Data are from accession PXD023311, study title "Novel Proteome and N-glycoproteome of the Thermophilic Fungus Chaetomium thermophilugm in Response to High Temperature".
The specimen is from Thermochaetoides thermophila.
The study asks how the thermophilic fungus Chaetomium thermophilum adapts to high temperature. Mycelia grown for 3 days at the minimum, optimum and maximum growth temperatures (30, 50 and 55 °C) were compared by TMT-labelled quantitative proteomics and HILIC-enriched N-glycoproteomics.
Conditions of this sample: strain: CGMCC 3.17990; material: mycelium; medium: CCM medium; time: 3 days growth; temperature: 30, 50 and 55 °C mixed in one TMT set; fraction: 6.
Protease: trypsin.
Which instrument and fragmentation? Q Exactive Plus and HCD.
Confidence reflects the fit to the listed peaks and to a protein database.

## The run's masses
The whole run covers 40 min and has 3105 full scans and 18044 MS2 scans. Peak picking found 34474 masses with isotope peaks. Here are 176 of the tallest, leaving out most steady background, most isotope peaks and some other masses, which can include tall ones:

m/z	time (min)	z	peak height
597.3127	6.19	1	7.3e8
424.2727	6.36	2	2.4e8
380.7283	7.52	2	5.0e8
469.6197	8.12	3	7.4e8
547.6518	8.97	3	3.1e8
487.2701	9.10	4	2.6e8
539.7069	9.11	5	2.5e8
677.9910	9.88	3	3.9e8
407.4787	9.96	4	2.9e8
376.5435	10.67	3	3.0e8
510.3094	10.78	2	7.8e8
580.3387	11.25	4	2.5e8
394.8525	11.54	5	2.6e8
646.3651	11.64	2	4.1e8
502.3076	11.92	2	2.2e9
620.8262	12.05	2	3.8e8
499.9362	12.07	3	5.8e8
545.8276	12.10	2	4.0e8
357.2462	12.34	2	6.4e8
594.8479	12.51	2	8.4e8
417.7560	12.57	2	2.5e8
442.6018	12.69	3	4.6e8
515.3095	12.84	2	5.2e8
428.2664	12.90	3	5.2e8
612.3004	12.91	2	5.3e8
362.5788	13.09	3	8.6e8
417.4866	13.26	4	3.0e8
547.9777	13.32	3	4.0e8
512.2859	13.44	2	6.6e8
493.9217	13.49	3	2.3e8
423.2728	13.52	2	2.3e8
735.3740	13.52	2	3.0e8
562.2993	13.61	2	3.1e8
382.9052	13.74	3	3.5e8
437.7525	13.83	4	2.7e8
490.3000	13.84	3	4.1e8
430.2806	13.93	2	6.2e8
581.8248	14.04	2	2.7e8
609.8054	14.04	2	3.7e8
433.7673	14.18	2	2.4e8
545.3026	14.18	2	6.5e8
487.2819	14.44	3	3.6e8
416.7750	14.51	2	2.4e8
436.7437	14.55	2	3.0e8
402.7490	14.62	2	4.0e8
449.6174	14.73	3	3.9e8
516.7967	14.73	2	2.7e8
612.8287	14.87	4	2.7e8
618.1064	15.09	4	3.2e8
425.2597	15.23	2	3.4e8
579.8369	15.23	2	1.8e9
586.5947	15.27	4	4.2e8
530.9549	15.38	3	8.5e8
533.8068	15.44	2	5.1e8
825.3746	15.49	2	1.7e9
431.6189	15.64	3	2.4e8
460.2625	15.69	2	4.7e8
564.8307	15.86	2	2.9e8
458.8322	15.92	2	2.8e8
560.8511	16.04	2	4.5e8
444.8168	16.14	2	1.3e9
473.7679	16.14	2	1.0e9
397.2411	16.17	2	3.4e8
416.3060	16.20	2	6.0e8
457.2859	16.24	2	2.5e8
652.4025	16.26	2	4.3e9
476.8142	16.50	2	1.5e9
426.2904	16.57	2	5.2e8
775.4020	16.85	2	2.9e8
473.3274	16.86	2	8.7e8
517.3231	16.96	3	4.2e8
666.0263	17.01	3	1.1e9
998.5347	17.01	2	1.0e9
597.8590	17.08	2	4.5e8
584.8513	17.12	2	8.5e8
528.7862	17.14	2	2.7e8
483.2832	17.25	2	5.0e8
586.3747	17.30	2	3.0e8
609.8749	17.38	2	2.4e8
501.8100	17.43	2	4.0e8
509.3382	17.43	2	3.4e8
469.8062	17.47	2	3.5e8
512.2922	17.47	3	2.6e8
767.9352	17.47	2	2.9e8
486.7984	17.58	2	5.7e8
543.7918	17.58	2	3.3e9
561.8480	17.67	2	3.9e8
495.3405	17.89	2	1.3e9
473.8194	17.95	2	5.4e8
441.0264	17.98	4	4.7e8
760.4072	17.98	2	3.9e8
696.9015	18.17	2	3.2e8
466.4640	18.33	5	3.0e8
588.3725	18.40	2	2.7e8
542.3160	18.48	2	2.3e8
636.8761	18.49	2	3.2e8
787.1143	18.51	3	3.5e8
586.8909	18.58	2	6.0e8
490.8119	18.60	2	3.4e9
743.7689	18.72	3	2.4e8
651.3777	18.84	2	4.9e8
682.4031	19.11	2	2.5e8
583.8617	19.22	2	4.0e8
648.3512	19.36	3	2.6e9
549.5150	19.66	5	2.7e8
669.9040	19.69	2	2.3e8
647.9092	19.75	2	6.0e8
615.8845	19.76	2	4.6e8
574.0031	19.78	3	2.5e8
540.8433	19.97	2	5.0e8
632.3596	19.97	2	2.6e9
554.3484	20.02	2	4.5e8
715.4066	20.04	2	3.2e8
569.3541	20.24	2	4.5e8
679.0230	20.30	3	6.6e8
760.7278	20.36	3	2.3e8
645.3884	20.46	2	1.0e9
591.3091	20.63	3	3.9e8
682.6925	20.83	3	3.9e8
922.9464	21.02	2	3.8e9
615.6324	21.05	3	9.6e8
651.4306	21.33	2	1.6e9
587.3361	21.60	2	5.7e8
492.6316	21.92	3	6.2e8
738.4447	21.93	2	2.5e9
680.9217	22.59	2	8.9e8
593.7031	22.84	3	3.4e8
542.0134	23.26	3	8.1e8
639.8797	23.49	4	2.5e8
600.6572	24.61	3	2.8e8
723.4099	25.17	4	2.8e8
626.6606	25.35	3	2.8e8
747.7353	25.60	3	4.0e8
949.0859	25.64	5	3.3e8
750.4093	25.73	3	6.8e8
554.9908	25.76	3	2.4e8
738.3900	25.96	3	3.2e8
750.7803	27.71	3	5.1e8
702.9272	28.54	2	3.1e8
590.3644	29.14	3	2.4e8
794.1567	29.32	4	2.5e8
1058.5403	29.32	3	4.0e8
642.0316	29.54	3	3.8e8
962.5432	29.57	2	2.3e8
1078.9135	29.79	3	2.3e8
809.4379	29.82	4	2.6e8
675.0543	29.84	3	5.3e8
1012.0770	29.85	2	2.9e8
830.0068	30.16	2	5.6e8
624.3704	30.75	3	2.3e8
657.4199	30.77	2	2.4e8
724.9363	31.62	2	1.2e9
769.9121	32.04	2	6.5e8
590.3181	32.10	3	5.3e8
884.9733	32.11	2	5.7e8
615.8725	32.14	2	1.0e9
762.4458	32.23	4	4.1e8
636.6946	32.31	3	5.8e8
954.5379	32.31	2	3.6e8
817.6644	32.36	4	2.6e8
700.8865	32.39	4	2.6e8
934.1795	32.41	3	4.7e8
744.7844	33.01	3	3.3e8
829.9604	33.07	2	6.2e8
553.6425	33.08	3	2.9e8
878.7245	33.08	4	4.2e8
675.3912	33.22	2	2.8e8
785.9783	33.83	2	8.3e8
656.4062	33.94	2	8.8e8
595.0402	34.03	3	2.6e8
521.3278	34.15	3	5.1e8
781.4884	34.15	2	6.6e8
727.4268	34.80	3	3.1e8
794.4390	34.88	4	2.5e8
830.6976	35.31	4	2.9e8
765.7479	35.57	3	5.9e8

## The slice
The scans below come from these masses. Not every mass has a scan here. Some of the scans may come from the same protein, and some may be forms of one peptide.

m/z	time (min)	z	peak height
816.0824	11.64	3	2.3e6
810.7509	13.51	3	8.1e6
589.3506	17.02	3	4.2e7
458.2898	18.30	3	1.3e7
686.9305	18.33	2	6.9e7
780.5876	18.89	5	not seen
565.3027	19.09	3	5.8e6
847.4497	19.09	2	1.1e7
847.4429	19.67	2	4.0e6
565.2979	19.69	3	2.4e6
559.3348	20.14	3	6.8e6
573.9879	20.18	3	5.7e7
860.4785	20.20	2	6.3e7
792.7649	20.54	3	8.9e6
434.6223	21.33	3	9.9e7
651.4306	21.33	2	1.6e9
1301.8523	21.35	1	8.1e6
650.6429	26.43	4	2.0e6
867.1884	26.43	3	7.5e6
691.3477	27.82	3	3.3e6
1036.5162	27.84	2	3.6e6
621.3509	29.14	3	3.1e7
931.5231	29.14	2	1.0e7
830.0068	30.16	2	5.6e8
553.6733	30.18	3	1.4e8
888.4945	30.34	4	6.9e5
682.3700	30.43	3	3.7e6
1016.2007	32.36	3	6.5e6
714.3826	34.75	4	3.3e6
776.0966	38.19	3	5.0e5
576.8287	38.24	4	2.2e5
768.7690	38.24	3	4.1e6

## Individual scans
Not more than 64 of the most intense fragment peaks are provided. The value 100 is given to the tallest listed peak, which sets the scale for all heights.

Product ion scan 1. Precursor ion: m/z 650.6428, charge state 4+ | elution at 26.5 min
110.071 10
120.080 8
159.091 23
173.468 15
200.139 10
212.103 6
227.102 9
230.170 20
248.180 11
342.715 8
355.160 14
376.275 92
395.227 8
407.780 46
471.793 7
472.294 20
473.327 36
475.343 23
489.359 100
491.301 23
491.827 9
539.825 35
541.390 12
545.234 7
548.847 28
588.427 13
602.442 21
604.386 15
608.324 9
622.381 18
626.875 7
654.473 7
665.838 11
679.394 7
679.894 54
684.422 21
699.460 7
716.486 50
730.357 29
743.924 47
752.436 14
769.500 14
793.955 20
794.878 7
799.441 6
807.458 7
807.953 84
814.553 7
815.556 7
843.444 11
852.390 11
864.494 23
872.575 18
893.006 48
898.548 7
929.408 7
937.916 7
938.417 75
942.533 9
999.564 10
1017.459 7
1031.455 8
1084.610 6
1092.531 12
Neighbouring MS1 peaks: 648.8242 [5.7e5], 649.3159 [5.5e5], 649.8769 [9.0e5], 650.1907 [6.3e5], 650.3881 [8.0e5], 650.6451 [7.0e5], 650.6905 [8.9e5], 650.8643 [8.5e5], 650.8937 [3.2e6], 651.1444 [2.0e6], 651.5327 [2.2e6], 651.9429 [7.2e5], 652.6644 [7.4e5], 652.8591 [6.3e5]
Suggested sequence: (+229.16)-NLK(+229.16)PANFDQQLGVNIIK(+229.16) (almost certain, 99%)
Protein: Mitochondrial heat shock protein 60-like protein (CTHT_0006080, G0RYB3, Chaetomium thermophilum)
Annotated peaks: 376.275 is y1 +K(+229.16); 489.359 is y2 +I; 602.442 is y3 +I; 716.486 is y4 +N; 815.556 is y5 +V; 872.575 is y6 +G; 752.436 is y11²⁺; 814.553 is b3 +(+229.16)-NLK(+229.16); 407.780 is b3²⁺; 491.827 is b5²⁺ +PA; 548.847 is b6²⁺ +N; 622.381 is b7²⁺ +F; 679.894 is b8²⁺ +D; 743.924 is b9²⁺ +Q; 807.953 is b10²⁺ +Q; 864.494 is b11²⁺ +L; 893.006 is b12²⁺ +G; 942.533 is b13²⁺ +V; 999.564 is b14²⁺ +N; 699.460 is y4-NH3; 799.441 is b10-NH3²⁺; 545.234 is internal PANFD; 120.080 is immonium F; 230.170 is whole tag

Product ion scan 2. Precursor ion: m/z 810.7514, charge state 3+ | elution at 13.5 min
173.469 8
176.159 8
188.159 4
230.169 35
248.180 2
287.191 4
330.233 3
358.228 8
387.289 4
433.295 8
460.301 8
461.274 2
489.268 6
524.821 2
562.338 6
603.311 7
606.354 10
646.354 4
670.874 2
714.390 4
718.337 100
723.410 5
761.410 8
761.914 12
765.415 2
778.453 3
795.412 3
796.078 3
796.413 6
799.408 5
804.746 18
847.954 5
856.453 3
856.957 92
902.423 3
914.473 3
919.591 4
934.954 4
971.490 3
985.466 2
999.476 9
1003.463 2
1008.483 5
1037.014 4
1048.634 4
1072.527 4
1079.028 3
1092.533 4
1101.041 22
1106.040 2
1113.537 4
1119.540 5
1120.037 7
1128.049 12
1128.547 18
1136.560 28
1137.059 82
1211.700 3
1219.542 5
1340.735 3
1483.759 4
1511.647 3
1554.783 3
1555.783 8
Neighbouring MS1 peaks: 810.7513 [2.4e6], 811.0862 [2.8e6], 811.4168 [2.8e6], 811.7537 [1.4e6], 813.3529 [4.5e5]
Suggested sequence: (+229.16)-GAMNDPSTSEYEK(+229.16)E(+57.02)K(+229.16) (highly likely, 90%)
Protein: Mitochondrial heat shock protein 60-like protein (CTHT_0006080, G0RYB3, Chaetomium thermophilum)
Annotated peaks: 562.338 is y2 +E(+57.02)K(+229.16); 919.591 is y3 +K(+229.16); 460.301 is y3²⁺; 1048.634 is y4 +E; 524.821 is y4²⁺; 1211.700 is y5 +Y; 606.354 is y5²⁺; 1340.735 is y6 +E; 670.874 is y6²⁺; 714.390 is y7²⁺ +S; 856.957 is y10²⁺ +PST; 914.473 is y11²⁺ +D; 971.490 is y12²⁺ +N; 1037.014 is y13²⁺ +M; 1072.527 is y14²⁺ +A; 287.191 is b1 +(+229.16)-G; 358.228 is b2 +A; 489.268 is b3 +M; 603.311 is b4 +N; 718.337 is b5 +D; 902.423 is b7 +PS; 1003.463 is b8 +T; 1219.542 is b10 +SE; 1511.647 is b12 +YE; 934.954 is b13²⁺ +K(+229.16); 847.954 is y10-H2O²⁺; 985.466 is b8-H2O; 330.233 is a2; 461.274 is a3; 804.746 is prec-H2O³⁺; 230.169 is whole tag

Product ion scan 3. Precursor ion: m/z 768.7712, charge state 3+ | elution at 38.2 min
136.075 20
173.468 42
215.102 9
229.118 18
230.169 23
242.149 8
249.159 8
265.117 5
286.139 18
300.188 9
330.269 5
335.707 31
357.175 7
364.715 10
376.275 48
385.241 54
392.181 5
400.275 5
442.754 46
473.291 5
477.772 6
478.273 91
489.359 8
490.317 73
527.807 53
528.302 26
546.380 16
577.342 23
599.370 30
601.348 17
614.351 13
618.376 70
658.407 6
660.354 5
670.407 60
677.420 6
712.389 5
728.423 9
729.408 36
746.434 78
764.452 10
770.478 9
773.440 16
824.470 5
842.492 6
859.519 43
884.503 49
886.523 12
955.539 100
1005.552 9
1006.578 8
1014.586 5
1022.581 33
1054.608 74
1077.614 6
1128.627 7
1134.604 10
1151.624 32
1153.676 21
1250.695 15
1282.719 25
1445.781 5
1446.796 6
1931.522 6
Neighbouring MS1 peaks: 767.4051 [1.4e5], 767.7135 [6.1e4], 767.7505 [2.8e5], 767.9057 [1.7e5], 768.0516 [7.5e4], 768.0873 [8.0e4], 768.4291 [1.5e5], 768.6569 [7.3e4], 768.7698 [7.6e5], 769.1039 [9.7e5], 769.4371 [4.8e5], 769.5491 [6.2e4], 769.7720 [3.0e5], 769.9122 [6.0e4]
Suggested sequence: (+229.16)-GIQAAVDAVVEYLQQNK(+229.16) (almost certain, 99%)
Protein: Mitochondrial heat shock protein 60-like protein (CTHT_0006080, G0RYB3, Chaetomium thermophilum)
Annotated peaks: 376.275 is y1 +K(+229.16); 490.317 is y2 +N; 618.376 is y3 +Q; 746.434 is y4 +Q; 859.519 is y5 +L; 1022.581 is y6 +Y; 1151.624 is y7 +E; 1250.695 is y8 +V; 400.275 is b2 +(+229.16)-GI; 599.370 is b4 +QA; 670.407 is b5 +A; 884.503 is b7 +VD; 955.539 is b8 +A; 1054.608 is b9 +V; 1153.676 is b10 +V; 1282.719 is b11 +E; 1445.781 is b12 +Y; 473.291 is y2-NH3; 601.348 is y3-NH3; 728.423 is y4-H2O; 729.408 is y4-NH3; 842.492 is y5-NH3; 1005.552 is y6-NH3; 1134.604 is y7-NH3; 215.102 is internal VD; 229.118 is internal VE; 242.149 is internal IQ; 286.139 is internal AVD; 357.175 is internal AAVD; 392.181 is internal VEY; 136.075 is immonium Y; 230.169 is whole tag; 1446.796 is b12+i

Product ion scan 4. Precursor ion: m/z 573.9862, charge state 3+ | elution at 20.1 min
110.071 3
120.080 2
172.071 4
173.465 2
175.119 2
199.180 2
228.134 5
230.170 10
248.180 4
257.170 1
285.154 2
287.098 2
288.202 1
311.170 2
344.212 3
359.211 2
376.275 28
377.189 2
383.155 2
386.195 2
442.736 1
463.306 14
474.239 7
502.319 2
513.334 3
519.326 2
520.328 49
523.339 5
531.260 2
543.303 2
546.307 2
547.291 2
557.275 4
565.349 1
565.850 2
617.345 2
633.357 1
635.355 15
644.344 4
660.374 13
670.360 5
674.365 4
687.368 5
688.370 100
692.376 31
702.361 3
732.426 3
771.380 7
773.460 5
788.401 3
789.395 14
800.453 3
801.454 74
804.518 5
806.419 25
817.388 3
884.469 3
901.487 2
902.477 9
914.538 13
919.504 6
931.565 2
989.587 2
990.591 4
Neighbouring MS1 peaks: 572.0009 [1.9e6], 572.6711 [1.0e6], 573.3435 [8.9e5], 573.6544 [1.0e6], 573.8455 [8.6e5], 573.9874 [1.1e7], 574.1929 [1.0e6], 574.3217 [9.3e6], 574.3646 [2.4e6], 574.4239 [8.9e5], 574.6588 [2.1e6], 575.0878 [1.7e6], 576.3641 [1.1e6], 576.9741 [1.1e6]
Suggested sequence: (+229.16)-EDTIILNGDGSK(+229.16) (almost certain, 99%)
Protein: Mitochondrial heat shock protein 60-like protein (CTHT_0006080, G0RYB3, Chaetomium thermophilum)
Annotated peaks: 376.275 is y1 +K(+229.16); 463.306 is y2 +S; 520.328 is y3 +G; 635.355 is y4 +D; 692.376 is y5 +G; 806.419 is y6 +N; 919.504 is y7 +L; 359.211 is b1 +(+229.16)-E; 474.239 is b2 +D; 688.370 is b4 +TI; 801.454 is b5 +I; 914.538 is b6 +L; 502.319 is y3-H2O; 617.345 is y4-H2O; 674.365 is y5-H2O; 788.401 is y6-H2O; 789.395 is y6-NH3; 901.487 is y7-H2O; 902.477 is y7-NH3; 557.275 is b3-H2O; 670.360 is b4-H2O; 547.291 is a3; 660.374 is a4; 773.460 is a5; 172.071 is internal NG; 228.134 is internal LN; 285.154 is internal LNG; 287.098 is internal NGD; 230.170 is whole tag

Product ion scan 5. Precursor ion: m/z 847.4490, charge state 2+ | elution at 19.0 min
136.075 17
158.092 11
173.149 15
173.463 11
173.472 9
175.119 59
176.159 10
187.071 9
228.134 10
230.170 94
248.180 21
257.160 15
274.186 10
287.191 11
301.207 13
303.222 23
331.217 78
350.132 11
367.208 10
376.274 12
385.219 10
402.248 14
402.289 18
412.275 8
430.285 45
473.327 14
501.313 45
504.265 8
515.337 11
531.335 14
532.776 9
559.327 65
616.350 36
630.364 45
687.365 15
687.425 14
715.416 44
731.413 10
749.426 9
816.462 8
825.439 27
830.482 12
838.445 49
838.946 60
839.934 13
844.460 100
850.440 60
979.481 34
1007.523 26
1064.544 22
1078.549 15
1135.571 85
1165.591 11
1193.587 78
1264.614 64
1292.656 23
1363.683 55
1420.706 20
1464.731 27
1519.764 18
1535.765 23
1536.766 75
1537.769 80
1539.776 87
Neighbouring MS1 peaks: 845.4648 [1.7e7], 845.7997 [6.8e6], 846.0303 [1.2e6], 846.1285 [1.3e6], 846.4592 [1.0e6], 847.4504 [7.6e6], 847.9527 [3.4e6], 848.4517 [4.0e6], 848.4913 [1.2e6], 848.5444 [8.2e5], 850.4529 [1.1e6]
Suggested sequence: (+229.16)-TVEGVEYGEVQVR (almost certain, 99%)
Protein: Dolichyl-diphosphooligosaccharide--protein glycosyltransferase subunit 1 (CTHT_0057180, G0SCG8, Chaetomium thermophilum)
Annotated peaks: 175.119 is y1 +R; 274.186 is y2 +V; 402.248 is y3 +Q; 501.313 is y4 +V; 850.440 is y7 +YGE; 979.481 is y8 +E; 1078.549 is y9 +V; 1135.571 is y10 +G; 1264.614 is y11 +E; 1363.683 is y12 +V; 331.217 is b1 +(+229.16)-T; 430.285 is b2 +V; 559.327 is b3 +E; 616.350 is b4 +G; 715.416 is b5 +V; 844.460 is b6 +E; 1007.523 is b7 +Y; 1064.544 is b8 +G; 1193.587 is b9 +E; 1292.656 is b10 +V; 1420.706 is b11 +Q; 158.092 is y1-NH3; 257.160 is y2-NH3; 385.219 is y3-NH3; 412.275 is b2-H2O; 303.222 is a1; 402.289 is a2; 531.335 is a3; 687.425 is a5; 816.462 is a6; 1165.591 is a9; 838.445 is prec-H2O²⁺; 187.071 is internal EG; 228.134 is internal VQ; 350.132 is internal EYG; 136.075 is immonium Y; 230.170 is whole tag; 838.946 is prec-H2O²⁺+i

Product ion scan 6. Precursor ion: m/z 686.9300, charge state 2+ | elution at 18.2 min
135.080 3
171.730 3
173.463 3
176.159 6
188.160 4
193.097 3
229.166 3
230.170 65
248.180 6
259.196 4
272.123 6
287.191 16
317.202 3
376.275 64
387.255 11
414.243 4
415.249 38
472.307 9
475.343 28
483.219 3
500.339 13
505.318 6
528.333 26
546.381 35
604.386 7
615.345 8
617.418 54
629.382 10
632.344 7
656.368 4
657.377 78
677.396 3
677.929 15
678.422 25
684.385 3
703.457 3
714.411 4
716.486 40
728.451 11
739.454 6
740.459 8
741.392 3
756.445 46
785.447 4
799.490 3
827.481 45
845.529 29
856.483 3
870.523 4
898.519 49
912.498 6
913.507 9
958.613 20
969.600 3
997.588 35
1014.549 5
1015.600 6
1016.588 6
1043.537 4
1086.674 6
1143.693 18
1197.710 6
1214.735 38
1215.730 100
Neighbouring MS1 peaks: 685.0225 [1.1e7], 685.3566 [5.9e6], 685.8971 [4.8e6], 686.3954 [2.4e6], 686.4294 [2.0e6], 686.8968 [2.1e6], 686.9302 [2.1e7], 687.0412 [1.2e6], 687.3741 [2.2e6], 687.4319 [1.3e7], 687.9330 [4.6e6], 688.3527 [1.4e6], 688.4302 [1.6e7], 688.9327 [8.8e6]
Suggested sequence: (+229.16)-GQLEVAAVK(+229.16) (almost certain, 99%)
Protein: Mitochondrial heat shock protein 60-like protein (CTHT_0006080, G0RYB3, Chaetomium thermophilum)
Annotated peaks: 376.275 is y1 +K(+229.16); 475.343 is y2 +V; 546.381 is y3 +A; 617.418 is y4 +A; 716.486 is y5 +V; 845.529 is y6 +E; 958.613 is y7 +L; 1086.674 is y8 +Q; 287.191 is b1 +(+229.16)-G; 415.249 is b2 +Q; 528.333 is b3 +L; 657.377 is b4 +E; 756.445 is b5 +V; 827.481 is b6 +A; 898.519 is b7 +A; 997.588 is b8 +V; 259.196 is a1; 387.255 is a2; 500.339 is a3; 629.382 is a4; 728.451 is a5; 799.490 is a6; 870.523 is a7; 677.929 is prec-H2O²⁺; 678.422 is prec-NH3²⁺; 230.170 is whole tag

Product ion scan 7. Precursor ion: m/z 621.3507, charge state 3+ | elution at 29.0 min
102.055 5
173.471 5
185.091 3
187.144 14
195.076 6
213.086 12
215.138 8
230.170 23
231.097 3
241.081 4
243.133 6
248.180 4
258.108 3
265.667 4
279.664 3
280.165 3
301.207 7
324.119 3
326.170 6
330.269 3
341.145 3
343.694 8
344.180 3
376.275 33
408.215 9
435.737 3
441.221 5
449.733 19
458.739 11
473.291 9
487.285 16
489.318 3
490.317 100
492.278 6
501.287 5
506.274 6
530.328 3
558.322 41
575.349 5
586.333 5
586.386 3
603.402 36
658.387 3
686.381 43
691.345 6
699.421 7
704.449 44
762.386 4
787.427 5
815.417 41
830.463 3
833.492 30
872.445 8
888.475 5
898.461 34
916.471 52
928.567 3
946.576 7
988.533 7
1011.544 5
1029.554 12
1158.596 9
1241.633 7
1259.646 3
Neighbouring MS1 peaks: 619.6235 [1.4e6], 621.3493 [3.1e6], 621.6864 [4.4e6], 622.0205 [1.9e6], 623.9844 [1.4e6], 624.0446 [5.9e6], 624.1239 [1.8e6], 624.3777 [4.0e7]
Suggested sequence: (+229.16)-AWAQETLETLNK(+229.16) (almost certain, 99%)
Protein: 3-hydroxyisobutyryl-CoA hydrolase (CTHT_0061360, G0SFA5, Chaetomium thermophilum)
Annotated peaks: 376.275 is y1 +K(+229.16); 490.317 is y2 +N; 603.402 is y3 +L; 704.449 is y4 +T; 833.492 is y5 +E; 946.576 is y6 +L; 301.207 is b1 +(+229.16)-A; 487.285 is b2 +W; 558.322 is b3 +A; 686.381 is b4 +Q; 815.417 is b5 +E; 916.471 is b6 +T; 1029.554 is b7 +L; 1158.596 is b8 +E; 1259.646 is b9 +T; 473.291 is y2-NH3; 928.567 is y6-H2O; 898.461 is b6-H2O; 1011.544 is b7-H2O; 1241.633 is b9-H2O; 530.328 is a3; 658.387 is a4; 787.427 is a5; 888.475 is a6; 187.144 is internal TL-CO; 213.086 is internal ET-H2O; 215.138 is internal TL; 231.097 is internal ET; 243.133 is internal LE; 258.108 is internal QE; 326.170 is internal ETL-H2O; 344.180 is internal ETL; 102.055 is immonium E; 230.170 is whole tag

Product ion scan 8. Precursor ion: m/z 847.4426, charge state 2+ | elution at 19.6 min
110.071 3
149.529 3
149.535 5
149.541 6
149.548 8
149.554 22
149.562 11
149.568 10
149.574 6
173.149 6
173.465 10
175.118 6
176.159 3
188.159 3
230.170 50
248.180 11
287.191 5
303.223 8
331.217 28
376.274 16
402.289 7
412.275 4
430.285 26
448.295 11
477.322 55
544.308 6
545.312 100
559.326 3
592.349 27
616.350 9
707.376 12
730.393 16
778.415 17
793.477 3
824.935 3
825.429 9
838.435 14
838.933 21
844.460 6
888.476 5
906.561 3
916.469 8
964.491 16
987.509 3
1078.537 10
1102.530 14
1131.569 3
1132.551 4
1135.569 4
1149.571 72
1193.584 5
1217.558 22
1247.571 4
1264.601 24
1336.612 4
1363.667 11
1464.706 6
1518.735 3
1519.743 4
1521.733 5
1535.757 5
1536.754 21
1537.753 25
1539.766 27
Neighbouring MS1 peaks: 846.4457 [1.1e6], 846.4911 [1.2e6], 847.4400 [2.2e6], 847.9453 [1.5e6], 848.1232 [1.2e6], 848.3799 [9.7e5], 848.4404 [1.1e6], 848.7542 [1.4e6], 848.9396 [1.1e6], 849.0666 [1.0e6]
Same precursor as scan 5. Shared peaks include scan 5's b4, b6, b9, y1, y9, y10, y11 and y12.
Suggested sequence: (+229.16)-TVEGVEYGEVQVR (highly likely, 90%)
Protein: Dolichyl-diphosphooligosaccharide--protein glycosyltransferase subunit 1 (CTHT_0057180, G0SCG8, Chaetomium thermophilum)
Annotated peaks: 175.118 is y1 +R; 1078.537 is y9; 1135.569 is y10 +G; 1264.601 is y11 +E; 1363.667 is y12 +V; 331.217 is b1 +(+229.16)-T; 430.285 is b2 +V; 559.326 is b3 +E; 616.350 is b4 +G; 844.460 is b6 +VE; 1193.584 is b9 +YGE; 1247.571 is y11-NH3; 412.275 is b2-H2O; 303.223 is a1; 402.289 is a2; 838.435 is prec-H2O²⁺; 838.933 is prec-NH3²⁺; 230.170 is whole tag

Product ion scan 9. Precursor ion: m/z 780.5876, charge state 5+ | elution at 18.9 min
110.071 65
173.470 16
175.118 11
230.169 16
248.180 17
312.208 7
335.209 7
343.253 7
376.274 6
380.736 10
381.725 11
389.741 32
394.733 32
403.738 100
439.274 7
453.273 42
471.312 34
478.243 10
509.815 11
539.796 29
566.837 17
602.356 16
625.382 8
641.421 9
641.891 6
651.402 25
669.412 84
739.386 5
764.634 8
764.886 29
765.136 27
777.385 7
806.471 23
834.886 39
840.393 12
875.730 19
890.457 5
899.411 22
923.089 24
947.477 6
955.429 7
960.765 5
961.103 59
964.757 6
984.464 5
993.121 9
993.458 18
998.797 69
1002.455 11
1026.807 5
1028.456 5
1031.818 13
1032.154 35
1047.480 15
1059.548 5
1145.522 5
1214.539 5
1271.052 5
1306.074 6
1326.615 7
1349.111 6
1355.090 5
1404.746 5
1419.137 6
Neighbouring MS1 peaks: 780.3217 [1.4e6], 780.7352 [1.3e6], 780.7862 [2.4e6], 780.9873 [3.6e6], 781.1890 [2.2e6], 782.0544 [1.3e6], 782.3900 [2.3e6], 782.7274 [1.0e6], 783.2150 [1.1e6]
Suggested sequence: (+229.16)-IQPTHVLNAAGC(+57.02)TGRPNVDWC(+57.02)EDNK(+229.16)EATMR (highly likely, 90%)
Protein: RmlD-like substrate binding domain-containing protein (CTHT_0047820, G0SAU5, Chaetomium thermophilum)
Annotated peaks: 175.118 is y1 +R; 478.243 is y4 +ATM; 539.796 is y7²⁺ +NK(+229.16)E; 834.886 is y11²⁺; 1047.480 is y15²⁺; 875.730 is y20³⁺; 899.411 is y21³⁺ +A; 923.089 is y22³⁺ +A; 961.103 is y23³⁺ +N; 998.797 is y24³⁺ +L; 1031.818 is y25³⁺ +V; 343.253 is b1 +(+229.16)-I; 471.312 is b2 +Q; 669.412 is b4 +PT; 806.471 is b5 +H; 403.738 is b5²⁺; 453.273 is b6²⁺ +V; 509.815 is b7²⁺ +L; 566.837 is b8²⁺ +N; 602.356 is b9²⁺ +A; 1145.522 is y17-NH3²⁺; 651.402 is b4-H2O; 394.733 is b5-H2O²⁺; 641.421 is a4; 110.071 is immonium H; 230.169 is whole tag; 1032.154 is y25³⁺+i

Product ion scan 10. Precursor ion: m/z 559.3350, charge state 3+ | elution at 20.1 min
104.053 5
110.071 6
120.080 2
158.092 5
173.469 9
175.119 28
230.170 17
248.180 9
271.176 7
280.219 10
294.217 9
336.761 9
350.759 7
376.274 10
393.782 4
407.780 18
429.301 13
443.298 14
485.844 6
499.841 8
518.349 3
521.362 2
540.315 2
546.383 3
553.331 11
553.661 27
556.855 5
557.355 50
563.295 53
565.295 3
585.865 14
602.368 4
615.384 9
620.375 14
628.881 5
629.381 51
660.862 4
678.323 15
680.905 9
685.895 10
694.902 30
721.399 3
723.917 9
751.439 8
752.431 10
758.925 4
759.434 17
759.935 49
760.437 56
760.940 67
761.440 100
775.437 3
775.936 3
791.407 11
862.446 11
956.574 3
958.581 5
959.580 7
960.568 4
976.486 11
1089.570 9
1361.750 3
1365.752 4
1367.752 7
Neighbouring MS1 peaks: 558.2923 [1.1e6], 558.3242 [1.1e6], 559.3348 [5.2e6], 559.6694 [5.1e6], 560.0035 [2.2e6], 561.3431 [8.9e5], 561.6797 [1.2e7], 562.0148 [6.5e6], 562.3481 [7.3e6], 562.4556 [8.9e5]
Suggested sequence: (+229.16)-K(+229.16)LNALN(+0.98)GSMIR (almost certain, 99%)
Protein: 3-hydroxyisobutyryl-CoA hydrolase (CTHT_0061360, G0SFA5, Chaetomium thermophilum)
Annotated peaks: 175.119 is y1 +R; 563.295 is y5; 678.323 is y6 +N(+0.98); 791.407 is y7 +L; 862.446 is y8 +A; 976.486 is y9 +N; 1089.570 is y10 +L; 294.217 is b1²⁺ +(+229.16)-K(+229.16); 350.759 is b2²⁺ +L; 407.780 is b3²⁺ +N; 443.298 is b4²⁺ +A; 499.841 is b5²⁺ +L; 557.355 is b6²⁺ +N(+0.98); 585.865 is b7²⁺ +G; 629.381 is b8²⁺ +S; 694.902 is b9²⁺ +M; 751.439 is b10²⁺ +I; 158.092 is y1-NH3; 271.176 is y2-NH3; 620.375 is b8-H2O²⁺; 685.895 is b9-H2O²⁺; 553.331 is prec-H2O³⁺; 553.661 is prec-NH3³⁺; 104.053 is immonium M; 230.170 is whole tag

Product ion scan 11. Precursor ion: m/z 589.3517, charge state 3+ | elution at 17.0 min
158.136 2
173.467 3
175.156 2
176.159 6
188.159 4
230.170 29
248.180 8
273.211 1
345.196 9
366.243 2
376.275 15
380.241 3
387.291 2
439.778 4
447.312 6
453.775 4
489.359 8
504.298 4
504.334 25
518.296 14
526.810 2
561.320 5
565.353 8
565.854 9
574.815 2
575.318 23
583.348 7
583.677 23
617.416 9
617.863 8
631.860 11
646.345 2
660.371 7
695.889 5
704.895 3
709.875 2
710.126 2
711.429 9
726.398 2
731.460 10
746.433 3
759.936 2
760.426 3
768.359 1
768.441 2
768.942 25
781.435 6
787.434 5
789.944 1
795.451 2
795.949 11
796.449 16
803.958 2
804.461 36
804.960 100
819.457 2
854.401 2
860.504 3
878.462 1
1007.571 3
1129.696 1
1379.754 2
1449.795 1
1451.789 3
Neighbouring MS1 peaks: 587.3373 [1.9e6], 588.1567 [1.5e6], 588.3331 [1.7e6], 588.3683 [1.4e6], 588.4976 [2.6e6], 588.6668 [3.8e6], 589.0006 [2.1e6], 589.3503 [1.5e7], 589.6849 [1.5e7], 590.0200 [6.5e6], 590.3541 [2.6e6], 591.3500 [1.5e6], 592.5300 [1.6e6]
Suggested sequence: (+229.16)-D(+57.02)K(+229.16)FENLGAK(+229.16) (more likely than not, 70%)
Protein: Mitochondrial heat shock protein 60-like protein (CTHT_0006080, G0RYB3, Chaetomium thermophilum), if the peptide is right
Annotated peaks: 376.275 is y1 +K(+229.16); 447.312 is y2 +A; 504.334 is y3 +G; 617.416 is y4 +L; 731.460 is y5 +N; 860.504 is y6 +E; 1007.571 is y7 +F; 380.241 is b2²⁺ +(+229.16)-D(+57.02)K(+229.16); 453.775 is b3²⁺ +F; 518.296 is b4²⁺ +E; 575.318 is b5²⁺ +N; 631.860 is b6²⁺ +L; 660.371 is b7²⁺ +G; 695.889 is b8²⁺ +A; 583.348 is prec-H2O³⁺; 583.677 is prec-NH3³⁺; 230.170 is whole tag

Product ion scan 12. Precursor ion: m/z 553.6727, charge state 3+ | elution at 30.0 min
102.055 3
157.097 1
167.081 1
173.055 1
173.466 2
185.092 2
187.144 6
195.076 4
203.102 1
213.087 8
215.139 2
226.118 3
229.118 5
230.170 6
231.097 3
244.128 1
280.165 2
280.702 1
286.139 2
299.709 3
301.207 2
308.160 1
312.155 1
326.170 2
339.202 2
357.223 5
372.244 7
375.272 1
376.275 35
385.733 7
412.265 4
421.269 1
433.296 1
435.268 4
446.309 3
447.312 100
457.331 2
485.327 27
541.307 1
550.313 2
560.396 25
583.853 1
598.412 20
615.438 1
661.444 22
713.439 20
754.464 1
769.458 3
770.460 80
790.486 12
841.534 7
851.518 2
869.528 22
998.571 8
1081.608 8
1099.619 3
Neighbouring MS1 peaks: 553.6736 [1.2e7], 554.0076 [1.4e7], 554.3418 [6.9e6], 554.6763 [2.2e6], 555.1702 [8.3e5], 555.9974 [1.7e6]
Suggested sequence: (+229.16)-AALLN(+0.98)GVETLAK(+229.16) (almost certain, 99%)
Protein: Mitochondrial heat shock protein 60-like protein (CTHT_0006080, G0RYB3, Chaetomium thermophilum)
Annotated peaks: 376.275 is y1 +K(+229.16); 447.312 is y2 +A; 560.396 is y3 +L; 280.702 is y3²⁺; 661.444 is y4 +T; 790.486 is y5 +E; 301.207 is b1 +(+229.16)-A; 372.244 is b2 +A; 485.327 is b3 +L; 598.412 is b4 +L; 713.439 is b5 +N(+0.98); 770.460 is b6 +G; 869.528 is b7 +V; 998.571 is b8 +E; 1099.619 is b9 +T; 851.518 is b7-H2O; 1081.608 is b9-H2O; 457.331 is a3; 841.534 is a7; 157.097 is internal GV; 173.055 is internal N(+0.98)G; 187.144 is internal TL-CO; 203.102 is internal ET-CO; 213.087 is internal ET-H2O; 215.139 is internal TL; 229.118 is internal LN(+0.98); 231.097 is internal ET; 286.139 is internal LN(+0.98)G; 102.055 is immonium E; 230.170 is whole tag

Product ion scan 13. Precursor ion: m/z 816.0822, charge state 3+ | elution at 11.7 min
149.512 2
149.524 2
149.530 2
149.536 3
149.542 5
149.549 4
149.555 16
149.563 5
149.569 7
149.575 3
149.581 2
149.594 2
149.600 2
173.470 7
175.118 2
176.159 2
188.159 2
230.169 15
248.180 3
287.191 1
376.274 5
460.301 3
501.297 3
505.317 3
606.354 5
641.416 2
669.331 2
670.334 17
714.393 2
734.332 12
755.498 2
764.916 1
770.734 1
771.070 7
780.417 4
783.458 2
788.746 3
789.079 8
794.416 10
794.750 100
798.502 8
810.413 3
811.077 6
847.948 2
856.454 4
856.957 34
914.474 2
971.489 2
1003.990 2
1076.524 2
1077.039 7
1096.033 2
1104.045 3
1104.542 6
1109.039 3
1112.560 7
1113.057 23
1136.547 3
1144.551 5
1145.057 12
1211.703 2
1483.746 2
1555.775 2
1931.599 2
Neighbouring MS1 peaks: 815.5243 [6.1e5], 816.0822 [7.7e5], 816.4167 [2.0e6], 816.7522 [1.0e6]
Against scan 2, this peptide measures about 15.99 Da heavier. The peaks in common include scan 2's b1, y5, y5²⁺, y7²⁺, y10²⁺, y11²⁺ and y12²⁺. Moved by the same mass: that scan's b5 to 734.332.
Suggested sequence: (+229.16)-GAM(+15.99)NDPSTSEYE(+57.02)K(+229.16)EK(+229.16) (about even, 50%); alternatively (+229.16)-GAM(+15.99)NDPSTSEYEK(+229.16)E(+57.02)K(+229.16) (less likely, 25%)
Protein: Mitochondrial heat shock protein 60-like protein (CTHT_0006080, G0RYB3, Chaetomium thermophilum), if the peptide is right
Annotated peaks (first sequence): 376.274 is y1 +K(+229.16); 505.317 is y2 +E; 1211.703 is y5 +YE(+57.02)K(+229.16); 606.354 is y5²⁺; 714.393 is y7²⁺ +SE; 764.916 is y8²⁺ +T; 856.957 is y10²⁺ +PS; 914.474 is y11²⁺ +D; 971.489 is y12²⁺ +N; 287.191 is b1 +(+229.16)-G; 734.332 is b5; 847.948 is y10-H2O²⁺; 670.334 is b5-CH4SO; 794.750 is prec-CH4SO³⁺; 810.413 is prec-NH3³⁺; 230.169 is whole tag

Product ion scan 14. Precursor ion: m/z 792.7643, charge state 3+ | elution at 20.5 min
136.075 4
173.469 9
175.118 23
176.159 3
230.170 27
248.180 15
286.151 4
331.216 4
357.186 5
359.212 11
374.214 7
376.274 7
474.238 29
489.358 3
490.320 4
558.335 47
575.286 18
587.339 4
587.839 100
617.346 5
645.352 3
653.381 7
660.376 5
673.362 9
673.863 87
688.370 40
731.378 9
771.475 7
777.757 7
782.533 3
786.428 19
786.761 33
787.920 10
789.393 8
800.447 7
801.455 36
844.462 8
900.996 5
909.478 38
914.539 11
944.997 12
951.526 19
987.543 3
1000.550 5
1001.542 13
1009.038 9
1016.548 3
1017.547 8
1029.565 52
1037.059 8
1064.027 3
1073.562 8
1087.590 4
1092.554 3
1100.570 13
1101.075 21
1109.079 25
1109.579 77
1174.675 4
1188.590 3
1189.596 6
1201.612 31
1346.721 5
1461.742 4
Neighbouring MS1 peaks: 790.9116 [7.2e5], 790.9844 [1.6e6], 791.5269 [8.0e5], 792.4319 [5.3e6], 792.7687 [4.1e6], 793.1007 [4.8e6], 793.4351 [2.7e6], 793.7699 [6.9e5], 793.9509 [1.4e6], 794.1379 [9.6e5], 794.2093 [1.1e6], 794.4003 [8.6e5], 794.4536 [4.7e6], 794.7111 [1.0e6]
Suggested sequence: (+229.16)-EDTIILN(+0.98)GDGSK(+229.16)DAIAQR at M+1 (highly likely, 90%)
Protein: Mitochondrial heat shock protein 60-like protein (CTHT_0006080, G0RYB3, Chaetomium thermophilum)
Annotated peaks: 175.118 is y1 +R; 374.214 is y3 +AQ; 558.335 is y5 +AI; 673.362 is y6 +D; 1174.675 is y9 +GSK(+229.16); 587.839 is y9²⁺; 645.352 is y10²⁺ +D; 1346.721 is y11 +G; 673.863 is y11²⁺; 1461.742 is y12 +N(+0.98); 731.378 is y12²⁺; 787.920 is y13²⁺ +L; 844.462 is y14²⁺ +I; 900.996 is y15²⁺ +I; 951.526 is y16²⁺ +T; 1009.038 is y17²⁺ +D; 359.212 is b1 +(+229.16)-E; 474.238 is b2 +D; 575.286 is b3 +T; 688.370 is b4 +I; 801.455 is b5 +I; 914.539 is b6 +L; 1029.565 is b7 +N(+0.98); 1201.612 is b9 +GD; 909.478 is b13²⁺; 944.997 is b14²⁺ +A; 1001.542 is b15²⁺ +I; 1037.059 is b16²⁺ +A; 286.151 is y2-NH3; 357.186 is y3-NH3; 331.216 is a1; 660.376 is a4; 786.428 is prec-H2O³⁺; 786.761 is prec-NH3³⁺; 617.346 is internal DGSK(+229.16); 230.170 is whole tag

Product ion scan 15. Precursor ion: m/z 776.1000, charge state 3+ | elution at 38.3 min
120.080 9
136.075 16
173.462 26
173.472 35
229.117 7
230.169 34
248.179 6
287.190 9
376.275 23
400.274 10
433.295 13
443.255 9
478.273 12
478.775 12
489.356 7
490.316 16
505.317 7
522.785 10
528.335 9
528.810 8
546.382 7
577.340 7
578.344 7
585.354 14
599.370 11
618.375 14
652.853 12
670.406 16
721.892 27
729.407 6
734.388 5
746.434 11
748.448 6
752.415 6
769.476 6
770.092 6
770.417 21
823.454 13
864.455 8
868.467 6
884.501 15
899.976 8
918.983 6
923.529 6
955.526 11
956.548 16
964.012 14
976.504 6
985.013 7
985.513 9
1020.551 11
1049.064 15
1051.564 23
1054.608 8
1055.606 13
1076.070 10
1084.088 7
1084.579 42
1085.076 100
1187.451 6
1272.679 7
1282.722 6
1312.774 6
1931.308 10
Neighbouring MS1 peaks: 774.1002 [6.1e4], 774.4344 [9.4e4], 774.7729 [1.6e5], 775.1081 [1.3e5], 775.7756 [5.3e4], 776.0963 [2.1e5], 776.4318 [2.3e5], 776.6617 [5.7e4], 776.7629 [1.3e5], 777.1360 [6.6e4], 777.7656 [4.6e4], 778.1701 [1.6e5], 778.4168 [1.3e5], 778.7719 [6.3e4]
Suggested sequence: no reliable match

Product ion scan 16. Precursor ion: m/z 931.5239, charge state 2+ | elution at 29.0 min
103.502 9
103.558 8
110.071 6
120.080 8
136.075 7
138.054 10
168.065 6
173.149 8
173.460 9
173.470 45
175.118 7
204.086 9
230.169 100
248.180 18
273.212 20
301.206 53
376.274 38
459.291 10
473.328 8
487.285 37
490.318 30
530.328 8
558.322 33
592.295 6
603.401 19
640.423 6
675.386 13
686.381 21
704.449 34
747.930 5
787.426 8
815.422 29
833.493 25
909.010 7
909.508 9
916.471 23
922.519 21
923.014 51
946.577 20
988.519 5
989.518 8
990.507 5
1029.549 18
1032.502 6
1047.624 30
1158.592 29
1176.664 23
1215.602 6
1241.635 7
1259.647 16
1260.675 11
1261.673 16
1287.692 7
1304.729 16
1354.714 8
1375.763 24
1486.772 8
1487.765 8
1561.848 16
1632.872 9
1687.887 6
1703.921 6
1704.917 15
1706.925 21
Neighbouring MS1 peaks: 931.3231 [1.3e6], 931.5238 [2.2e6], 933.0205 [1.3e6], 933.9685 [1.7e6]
Same neutral mass as scan 7, in a different charge state and at about the same time. Recurring here: scan 7's b8, b9, y1, y2, y3, y4, y5 and y6.
Suggested sequence: (+229.16)-AWAQETLETLNK(+229.16) (almost certain, 99%)
Protein: 3-hydroxyisobutyryl-CoA hydrolase (CTHT_0061360, G0SFA5, Chaetomium thermophilum)
Annotated peaks: 376.274 is y1 +K(+229.16); 490.318 is y2 +N; 603.401 is y3 +L; 704.449 is y4 +T; 833.493 is y5 +E; 946.577 is y6 +L; 1047.624 is y7 +T; 1176.664 is y8 +E; 1304.729 is y9 +Q; 1375.763 is y10 +A; 1561.848 is y11 +W; 301.206 is b1 +(+229.16)-A; 487.285 is b2 +W; 558.322 is b3 +A; 686.381 is b4 +Q; 815.422 is b5 +E; 916.471 is b6 +T; 1029.549 is b7 +L; 1158.592 is b8 +E; 1259.647 is b9 +T; 1486.772 is b11 +LN; 1287.692 is y9-NH3; 1241.635 is b9-H2O; 1354.714 is b10-H2O; 273.212 is a1; 459.291 is a2; 530.328 is a3; 787.426 is a5; 922.519 is prec-H2O²⁺; 923.014 is prec-NH3²⁺; 230.169 is whole tag; 1487.765 is b11+i

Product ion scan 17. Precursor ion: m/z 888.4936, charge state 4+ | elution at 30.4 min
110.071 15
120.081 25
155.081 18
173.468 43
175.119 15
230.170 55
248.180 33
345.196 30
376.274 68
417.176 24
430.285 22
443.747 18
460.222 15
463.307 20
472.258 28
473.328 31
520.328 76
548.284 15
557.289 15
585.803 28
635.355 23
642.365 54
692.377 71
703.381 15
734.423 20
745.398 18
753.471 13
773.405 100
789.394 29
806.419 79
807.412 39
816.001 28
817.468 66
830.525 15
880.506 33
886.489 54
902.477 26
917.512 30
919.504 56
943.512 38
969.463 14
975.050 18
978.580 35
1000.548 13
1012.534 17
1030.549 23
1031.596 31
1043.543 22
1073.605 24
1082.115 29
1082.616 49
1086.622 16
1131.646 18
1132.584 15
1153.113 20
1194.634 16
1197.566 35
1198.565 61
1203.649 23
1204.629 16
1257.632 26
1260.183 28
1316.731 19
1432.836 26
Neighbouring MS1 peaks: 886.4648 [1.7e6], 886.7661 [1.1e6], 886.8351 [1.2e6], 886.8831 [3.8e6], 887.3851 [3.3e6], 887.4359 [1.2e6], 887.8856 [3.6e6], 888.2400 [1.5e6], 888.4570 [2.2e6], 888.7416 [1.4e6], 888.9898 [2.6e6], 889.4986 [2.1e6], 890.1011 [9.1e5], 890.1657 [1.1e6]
Against scan 4, the neutral mass is about 1831.01 Da heavier. Shared peaks include that scan's y1, y2, y3, y4, y5, y6 and y7.
Suggested sequence: (+229.16)-VTPDMLGSTGSITITK(+229.16)EDTIILNGDGSK(+229.16) (almost certain, 99%)
Protein: Mitochondrial heat shock protein 60-like protein (CTHT_0006080, G0RYB3, Chaetomium thermophilum)
Annotated peaks: 376.274 is y1 +K(+229.16); 463.307 is y2 +S; 520.328 is y3 +G; 635.355 is y4 +D; 692.377 is y5 +G; 806.419 is y6 +N; 919.504 is y7 +L; 975.050 is y14²⁺; 1031.596 is y15²⁺ +I; 1082.115 is y16²⁺ +T; 430.285 is b2 +(+229.16)-VT; 642.365 is b4 +PD; 773.405 is b5 +M; 886.489 is b6 +L; 943.512 is b7 +G; 1030.549 is b8 +S; 1153.113 is b18²⁺; 1203.649 is b19²⁺ +T; 1260.183 is b20²⁺ +I; 1316.731 is b21²⁺ +I; 789.394 is y6-NH3; 902.477 is y7-NH3; 1073.605 is y16-NH3²⁺; 1012.534 is b8-H2O; 1257.632 is b11-H2O; 1194.634 is b19-H2O²⁺; 703.381 is internal TK(+229.16)ED; 230.170 is whole tag; 1082.616 is y16²⁺+i

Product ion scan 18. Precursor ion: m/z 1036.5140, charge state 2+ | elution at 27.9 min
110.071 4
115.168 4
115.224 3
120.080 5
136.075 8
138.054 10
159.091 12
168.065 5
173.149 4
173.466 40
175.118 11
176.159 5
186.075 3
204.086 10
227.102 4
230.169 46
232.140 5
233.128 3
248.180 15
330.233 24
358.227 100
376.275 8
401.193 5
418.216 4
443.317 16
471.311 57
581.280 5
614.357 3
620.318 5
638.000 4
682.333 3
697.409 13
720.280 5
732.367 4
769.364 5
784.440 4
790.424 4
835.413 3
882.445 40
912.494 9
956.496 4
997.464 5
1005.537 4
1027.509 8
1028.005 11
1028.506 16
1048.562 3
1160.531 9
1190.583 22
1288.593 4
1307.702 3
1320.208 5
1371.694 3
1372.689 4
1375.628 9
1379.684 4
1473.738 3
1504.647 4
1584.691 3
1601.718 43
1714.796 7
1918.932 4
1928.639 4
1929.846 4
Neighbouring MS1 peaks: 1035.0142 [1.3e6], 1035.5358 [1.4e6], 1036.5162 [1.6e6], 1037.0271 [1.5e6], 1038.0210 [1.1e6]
Suggested sequence: (+229.16)-QLPESQYDLSTYWGR (almost certain, 99%)
Protein: Sidoreflexin (CTHT_0022300, G0S425, Chaetomium thermophilum)
Annotated peaks: 175.118 is y1 +R; 232.140 is y2 +G; 418.216 is y3 +W; 581.280 is y4 +Y; 682.333 is y5 +T; 769.364 is y6 +S; 882.445 is y7 +L; 997.464 is y8 +D; 1160.531 is y9 +Y; 1288.593 is y10 +Q; 1375.628 is y11 +S; 1504.647 is y12 +E; 1601.718 is y13 +P; 1714.796 is y14 +L; 358.227 is b1 +(+229.16)-Q; 471.311 is b2 +L; 697.409 is b4 +PE; 784.440 is b5 +S; 912.494 is b6 +Q; 1190.583 is b8 +YD; 401.193 is y3-NH3; 1584.691 is y13-NH3; 1372.689 is b10-H2O; 1473.738 is b11-H2O; 330.233 is a1; 443.317 is a2; 1027.509 is prec-H2O²⁺; 1028.005 is prec-NH3²⁺; 227.102 is internal PE; 720.280 is internal PESQYD; 136.075 is immonium Y; 159.091 is immonium W; 230.169 is whole tag; 1028.506 is prec-NH3²⁺+i

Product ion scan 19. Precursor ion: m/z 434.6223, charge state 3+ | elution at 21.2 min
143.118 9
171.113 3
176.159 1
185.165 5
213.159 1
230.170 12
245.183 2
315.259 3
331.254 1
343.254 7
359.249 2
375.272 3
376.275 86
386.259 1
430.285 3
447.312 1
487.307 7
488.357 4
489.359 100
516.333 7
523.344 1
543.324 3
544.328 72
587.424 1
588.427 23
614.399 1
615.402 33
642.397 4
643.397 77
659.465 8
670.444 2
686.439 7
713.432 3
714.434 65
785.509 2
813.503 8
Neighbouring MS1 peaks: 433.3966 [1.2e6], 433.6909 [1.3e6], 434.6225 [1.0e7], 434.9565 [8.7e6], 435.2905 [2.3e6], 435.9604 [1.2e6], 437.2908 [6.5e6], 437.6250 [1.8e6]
Suggested sequence: (+229.16)-LSGGVAVIK(+229.16) (almost certain, 99%)
Protein: Mitochondrial heat shock protein 60-like protein (CTHT_0006080, G0RYB3, Chaetomium thermophilum)
Annotated peaks: 376.275 is y1 +K(+229.16); 489.359 is y2 +I; 245.183 is y2²⁺; 588.427 is y3 +V; 659.465 is y4 +A; 343.254 is b1 +(+229.16)-L; 430.285 is b2 +S; 487.307 is b3 +G; 544.328 is b4 +G; 643.397 is b5 +V; 714.434 is b6 +A; 813.503 is b7 +V; 359.249 is y1-NH3; 315.259 is a1; 516.333 is a4; 615.402 is a5; 686.439 is a6; 785.509 is a7; 143.118 is internal VA-CO; 171.113 is internal VA; 185.165 is internal VI-CO; 213.159 is internal VI; 230.170 is whole tag

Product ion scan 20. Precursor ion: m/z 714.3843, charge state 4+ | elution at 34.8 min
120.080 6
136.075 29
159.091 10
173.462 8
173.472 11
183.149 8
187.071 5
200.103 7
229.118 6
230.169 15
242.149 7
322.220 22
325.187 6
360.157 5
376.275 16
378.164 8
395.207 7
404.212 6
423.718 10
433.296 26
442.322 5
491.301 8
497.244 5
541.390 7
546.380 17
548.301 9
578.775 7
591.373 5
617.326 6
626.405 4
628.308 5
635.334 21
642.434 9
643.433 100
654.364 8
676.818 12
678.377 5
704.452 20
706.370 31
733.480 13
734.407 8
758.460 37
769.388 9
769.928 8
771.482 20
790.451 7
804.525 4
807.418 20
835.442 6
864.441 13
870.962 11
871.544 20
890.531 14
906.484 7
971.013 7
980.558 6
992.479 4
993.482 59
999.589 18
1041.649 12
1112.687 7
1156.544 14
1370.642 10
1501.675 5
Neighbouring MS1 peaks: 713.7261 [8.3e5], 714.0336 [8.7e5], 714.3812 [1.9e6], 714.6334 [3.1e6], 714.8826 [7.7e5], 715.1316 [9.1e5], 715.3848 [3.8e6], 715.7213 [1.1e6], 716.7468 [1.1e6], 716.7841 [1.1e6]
Suggested sequence: unassigned

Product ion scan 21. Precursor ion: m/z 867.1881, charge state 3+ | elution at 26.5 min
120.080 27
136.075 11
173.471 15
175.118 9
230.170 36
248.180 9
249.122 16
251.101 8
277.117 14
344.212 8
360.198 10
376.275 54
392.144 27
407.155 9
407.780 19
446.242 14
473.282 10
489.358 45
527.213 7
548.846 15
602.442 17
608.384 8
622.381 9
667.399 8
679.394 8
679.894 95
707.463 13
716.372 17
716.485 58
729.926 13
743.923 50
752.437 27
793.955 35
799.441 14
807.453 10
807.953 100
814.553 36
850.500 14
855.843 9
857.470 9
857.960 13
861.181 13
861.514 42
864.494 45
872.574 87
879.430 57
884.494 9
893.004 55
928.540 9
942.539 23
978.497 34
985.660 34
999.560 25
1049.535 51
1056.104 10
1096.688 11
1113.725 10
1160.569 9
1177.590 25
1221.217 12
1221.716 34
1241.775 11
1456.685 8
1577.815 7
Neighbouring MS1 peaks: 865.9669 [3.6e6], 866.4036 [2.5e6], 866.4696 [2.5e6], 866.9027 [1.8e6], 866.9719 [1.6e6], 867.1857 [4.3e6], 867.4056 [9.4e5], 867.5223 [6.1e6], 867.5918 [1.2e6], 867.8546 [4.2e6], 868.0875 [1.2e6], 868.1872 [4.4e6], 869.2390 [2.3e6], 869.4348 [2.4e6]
The same neutral mass as scan 1, in a different charge state and at about the same time. The peaks in common include scan 1's b13²⁺, b14²⁺, y1, y2, y3, y4, y6 and y11²⁺.
Suggested sequence: (+229.16)-NLK(+229.16)PANFDQQLGVNIIK(+229.16) (almost certain, 99%)
Protein: Mitochondrial heat shock protein 60-like protein (CTHT_0006080, G0RYB3, Chaetomium thermophilum)
Annotated peaks: 376.275 is y1 +K(+229.16); 489.358 is y2 +I; 602.442 is y3 +I; 716.485 is y4 +N; 872.574 is y6 +GV; 985.660 is y7 +L; 1113.725 is y8 +Q; 1241.775 is y9 +Q; 752.437 is y11²⁺ +FD; 344.212 is b1 +(+229.16)-N; 814.553 is b3 +LK(+229.16); 407.780 is b3²⁺; 1096.688 is b6 +PAN; 548.846 is b6²⁺; 622.381 is b7²⁺ +F; 679.894 is b8²⁺ +D; 743.923 is b9²⁺ +Q; 807.953 is b10²⁺ +Q; 864.494 is b11²⁺ +L; 893.004 is b12²⁺ +G; 942.539 is b13²⁺ +V; 999.560 is b14²⁺ +N; 1056.104 is b15²⁺ +I; 799.441 is b10-NH3²⁺; 884.494 is b12-NH3²⁺; 861.181 is prec-H2O³⁺; 861.514 is prec-NH3³⁺; 120.080 is immonium F; 230.170 is whole tag

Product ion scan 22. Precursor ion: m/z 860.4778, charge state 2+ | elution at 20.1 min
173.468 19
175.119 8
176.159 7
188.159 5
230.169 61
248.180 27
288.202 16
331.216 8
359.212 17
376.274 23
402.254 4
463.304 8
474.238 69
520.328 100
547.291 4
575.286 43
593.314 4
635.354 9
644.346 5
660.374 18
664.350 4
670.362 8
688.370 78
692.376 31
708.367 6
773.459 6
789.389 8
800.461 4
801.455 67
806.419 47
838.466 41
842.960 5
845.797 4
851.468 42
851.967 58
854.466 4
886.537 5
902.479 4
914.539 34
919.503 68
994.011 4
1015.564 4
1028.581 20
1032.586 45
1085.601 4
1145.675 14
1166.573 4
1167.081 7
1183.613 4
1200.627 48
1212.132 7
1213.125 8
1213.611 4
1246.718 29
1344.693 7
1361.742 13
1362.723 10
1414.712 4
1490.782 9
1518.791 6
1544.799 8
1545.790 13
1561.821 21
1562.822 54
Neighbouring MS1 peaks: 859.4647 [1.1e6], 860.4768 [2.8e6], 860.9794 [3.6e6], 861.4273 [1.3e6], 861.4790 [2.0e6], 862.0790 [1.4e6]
The same neutral mass as scan 4, at another charge and at about the same time. Shared peaks include scan 4's b6, y1, y2, y3, y4, y5, y6 and y7.
Suggested sequence: (+229.16)-EDTIILNGDGSK(+229.16) (almost certain, 99%)
Protein: Mitochondrial heat shock protein 60-like protein (CTHT_0006080, G0RYB3, Chaetomium thermophilum)
Annotated peaks: 376.274 is y1 +K(+229.16); 463.304 is y2 +S; 520.328 is y3 +G; 635.354 is y4 +D; 692.376 is y5 +G; 806.419 is y6 +N; 919.503 is y7 +L; 1032.586 is y8 +I; 1145.675 is y9 +I; 1246.718 is y10 +T; 1361.742 is y11 +D; 359.212 is b1 +(+229.16)-E; 474.238 is b2 +D; 575.286 is b3 +T; 688.370 is b4 +I; 801.455 is b5 +I; 914.539 is b6 +L; 1028.581 is b7 +N; 1085.601 is b8 +G; 1200.627 is b9 +D; 789.389 is y6-NH3; 902.479 is y7-NH3; 1015.564 is y8-NH3; 670.362 is b4-H2O; 331.216 is a1; 547.291 is a3; 660.374 is a4; 773.459 is a5; 886.537 is a6; 851.468 is prec-H2O²⁺; 851.967 is prec-NH3²⁺; 230.169 is whole tag

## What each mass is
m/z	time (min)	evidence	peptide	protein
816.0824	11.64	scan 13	(+229.16)-GAM(+15.99)NDPSTSEYE(+57.02)K(+229.16)EK(+229.16) (uncertain)	Mitochondrial heat shock protein 60-like protein (G0RYB3), if the peptide is right
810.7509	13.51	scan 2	(+229.16)-GAMNDPSTSEYEK(+229.16)E(+57.02)K(+229.16)	Mitochondrial heat shock protein 60-like protein (G0RYB3)
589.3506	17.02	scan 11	(+229.16)-D(+57.02)K(+229.16)FENLGAK(+229.16) (uncertain)	Mitochondrial heat shock protein 60-like protein (G0RYB3), if the peptide is right
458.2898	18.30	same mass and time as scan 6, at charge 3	(+229.16)-GQLEVAAVK(+229.16)	Mitochondrial heat shock protein 60-like protein (G0RYB3)
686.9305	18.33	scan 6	(+229.16)-GQLEVAAVK(+229.16)	Mitochondrial heat shock protein 60-like protein (G0RYB3)
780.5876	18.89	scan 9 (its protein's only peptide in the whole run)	(+229.16)-IQPTHVLNAAGC(+57.02)TGRPNVDWC(+57.02)EDNK(+229.16)EATMR	RmlD-like substrate binding domain-containing protein (G0SAU5) (rests on one peptide)
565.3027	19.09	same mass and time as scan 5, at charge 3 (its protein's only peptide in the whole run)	(+229.16)-TVEGVEYGEVQVR	Dolichyl-diphosphooligosaccharide--protein glycosyltransferase subunit 1 (G0SCG8) (rests on one peptide)
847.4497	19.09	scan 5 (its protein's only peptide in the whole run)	(+229.16)-TVEGVEYGEVQVR	Dolichyl-diphosphooligosaccharide--protein glycosyltransferase subunit 1 (G0SCG8) (rests on one peptide)
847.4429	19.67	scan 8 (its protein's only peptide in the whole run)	(+229.16)-TVEGVEYGEVQVR	Dolichyl-diphosphooligosaccharide--protein glycosyltransferase subunit 1 (G0SCG8) (rests on one peptide)
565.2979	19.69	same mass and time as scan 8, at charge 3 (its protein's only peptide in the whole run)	(+229.16)-TVEGVEYGEVQVR	Dolichyl-diphosphooligosaccharide--protein glycosyltransferase subunit 1 (G0SCG8) (rests on one peptide)
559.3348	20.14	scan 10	(+229.16)-K(+229.16)LNALN(+0.98)GSMIR	3-hydroxyisobutyryl-CoA hydrolase (G0SFA5)
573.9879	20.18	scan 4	(+229.16)-EDTIILNGDGSK(+229.16)	Mitochondrial heat shock protein 60-like protein (G0RYB3)
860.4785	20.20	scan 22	(+229.16)-EDTIILNGDGSK(+229.16)	Mitochondrial heat shock protein 60-like protein (G0RYB3)
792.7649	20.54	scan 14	(+229.16)-EDTIILN(+0.98)GDGSK(+229.16)DAIAQR at M+1	Mitochondrial heat shock protein 60-like protein (G0RYB3)
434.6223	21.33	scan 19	(+229.16)-LSGGVAVIK(+229.16)	Mitochondrial heat shock protein 60-like protein (G0RYB3)
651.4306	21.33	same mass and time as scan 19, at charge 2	(+229.16)-LSGGVAVIK(+229.16)	Mitochondrial heat shock protein 60-like protein (G0RYB3)
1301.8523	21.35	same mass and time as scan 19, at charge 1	(+229.16)-LSGGVAVIK(+229.16)	Mitochondrial heat shock protein 60-like protein (G0RYB3)
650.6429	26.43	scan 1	(+229.16)-NLK(+229.16)PANFDQQLGVNIIK(+229.16)	Mitochondrial heat shock protein 60-like protein (G0RYB3)
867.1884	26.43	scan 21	(+229.16)-NLK(+229.16)PANFDQQLGVNIIK(+229.16)	Mitochondrial heat shock protein 60-like protein (G0RYB3)
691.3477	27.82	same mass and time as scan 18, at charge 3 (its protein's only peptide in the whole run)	(+229.16)-QLPESQYDLSTYWGR	Sidoreflexin (G0S425) (rests on one peptide)
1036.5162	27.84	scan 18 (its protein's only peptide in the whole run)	(+229.16)-QLPESQYDLSTYWGR	Sidoreflexin (G0S425) (rests on one peptide)
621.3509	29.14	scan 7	(+229.16)-AWAQETLETLNK(+229.16)	3-hydroxyisobutyryl-CoA hydrolase (G0SFA5)
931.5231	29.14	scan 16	(+229.16)-AWAQETLETLNK(+229.16)	3-hydroxyisobutyryl-CoA hydrolase (G0SFA5)
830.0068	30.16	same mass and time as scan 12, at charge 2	(+229.16)-AALLN(+0.98)GVETLAK(+229.16)	Mitochondrial heat shock protein 60-like protein (G0RYB3)
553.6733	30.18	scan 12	(+229.16)-AALLN(+0.98)GVETLAK(+229.16)	Mitochondrial heat shock protein 60-like protein (G0RYB3)
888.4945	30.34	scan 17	(+229.16)-VTPDMLGSTGSITITK(+229.16)EDTIILNGDGSK(+229.16)	Mitochondrial heat shock protein 60-like protein (G0RYB3)
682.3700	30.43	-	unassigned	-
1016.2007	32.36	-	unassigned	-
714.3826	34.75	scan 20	unassigned	-
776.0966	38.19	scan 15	unassigned	-
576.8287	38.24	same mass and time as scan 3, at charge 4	(+229.16)-GIQAAVDAVVEYLQQNK(+229.16)	Mitochondrial heat shock protein 60-like protein (G0RYB3)
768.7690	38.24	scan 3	(+229.16)-GIQAAVDAVVEYLQQNK(+229.16)	Mitochondrial heat shock protein 60-like protein (G0RYB3)

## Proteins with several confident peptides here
- Scans 1, 2, 3, 4, 6, 12, 14, 17, 19, 21 and 22: 9 peptides of Mitochondrial heat shock protein 60-like protein (CTHT_0006080, G0RYB3, Chaetomium thermophilum). These scans cover residues 40-51, 145-161, 295-303, 338-371, 377-391, 399-407 and 456-472 of its 575 residues. Scans 11 and 13 may belong here too.
- Scans 7, 10 and 16: 2 peptides of 3-hydroxyisobutyryl-CoA hydrolase (CTHT_0061360, G0SFA5, Chaetomium thermophilum). These scans cover residues 95-105 and 341-352 of its 515 residues.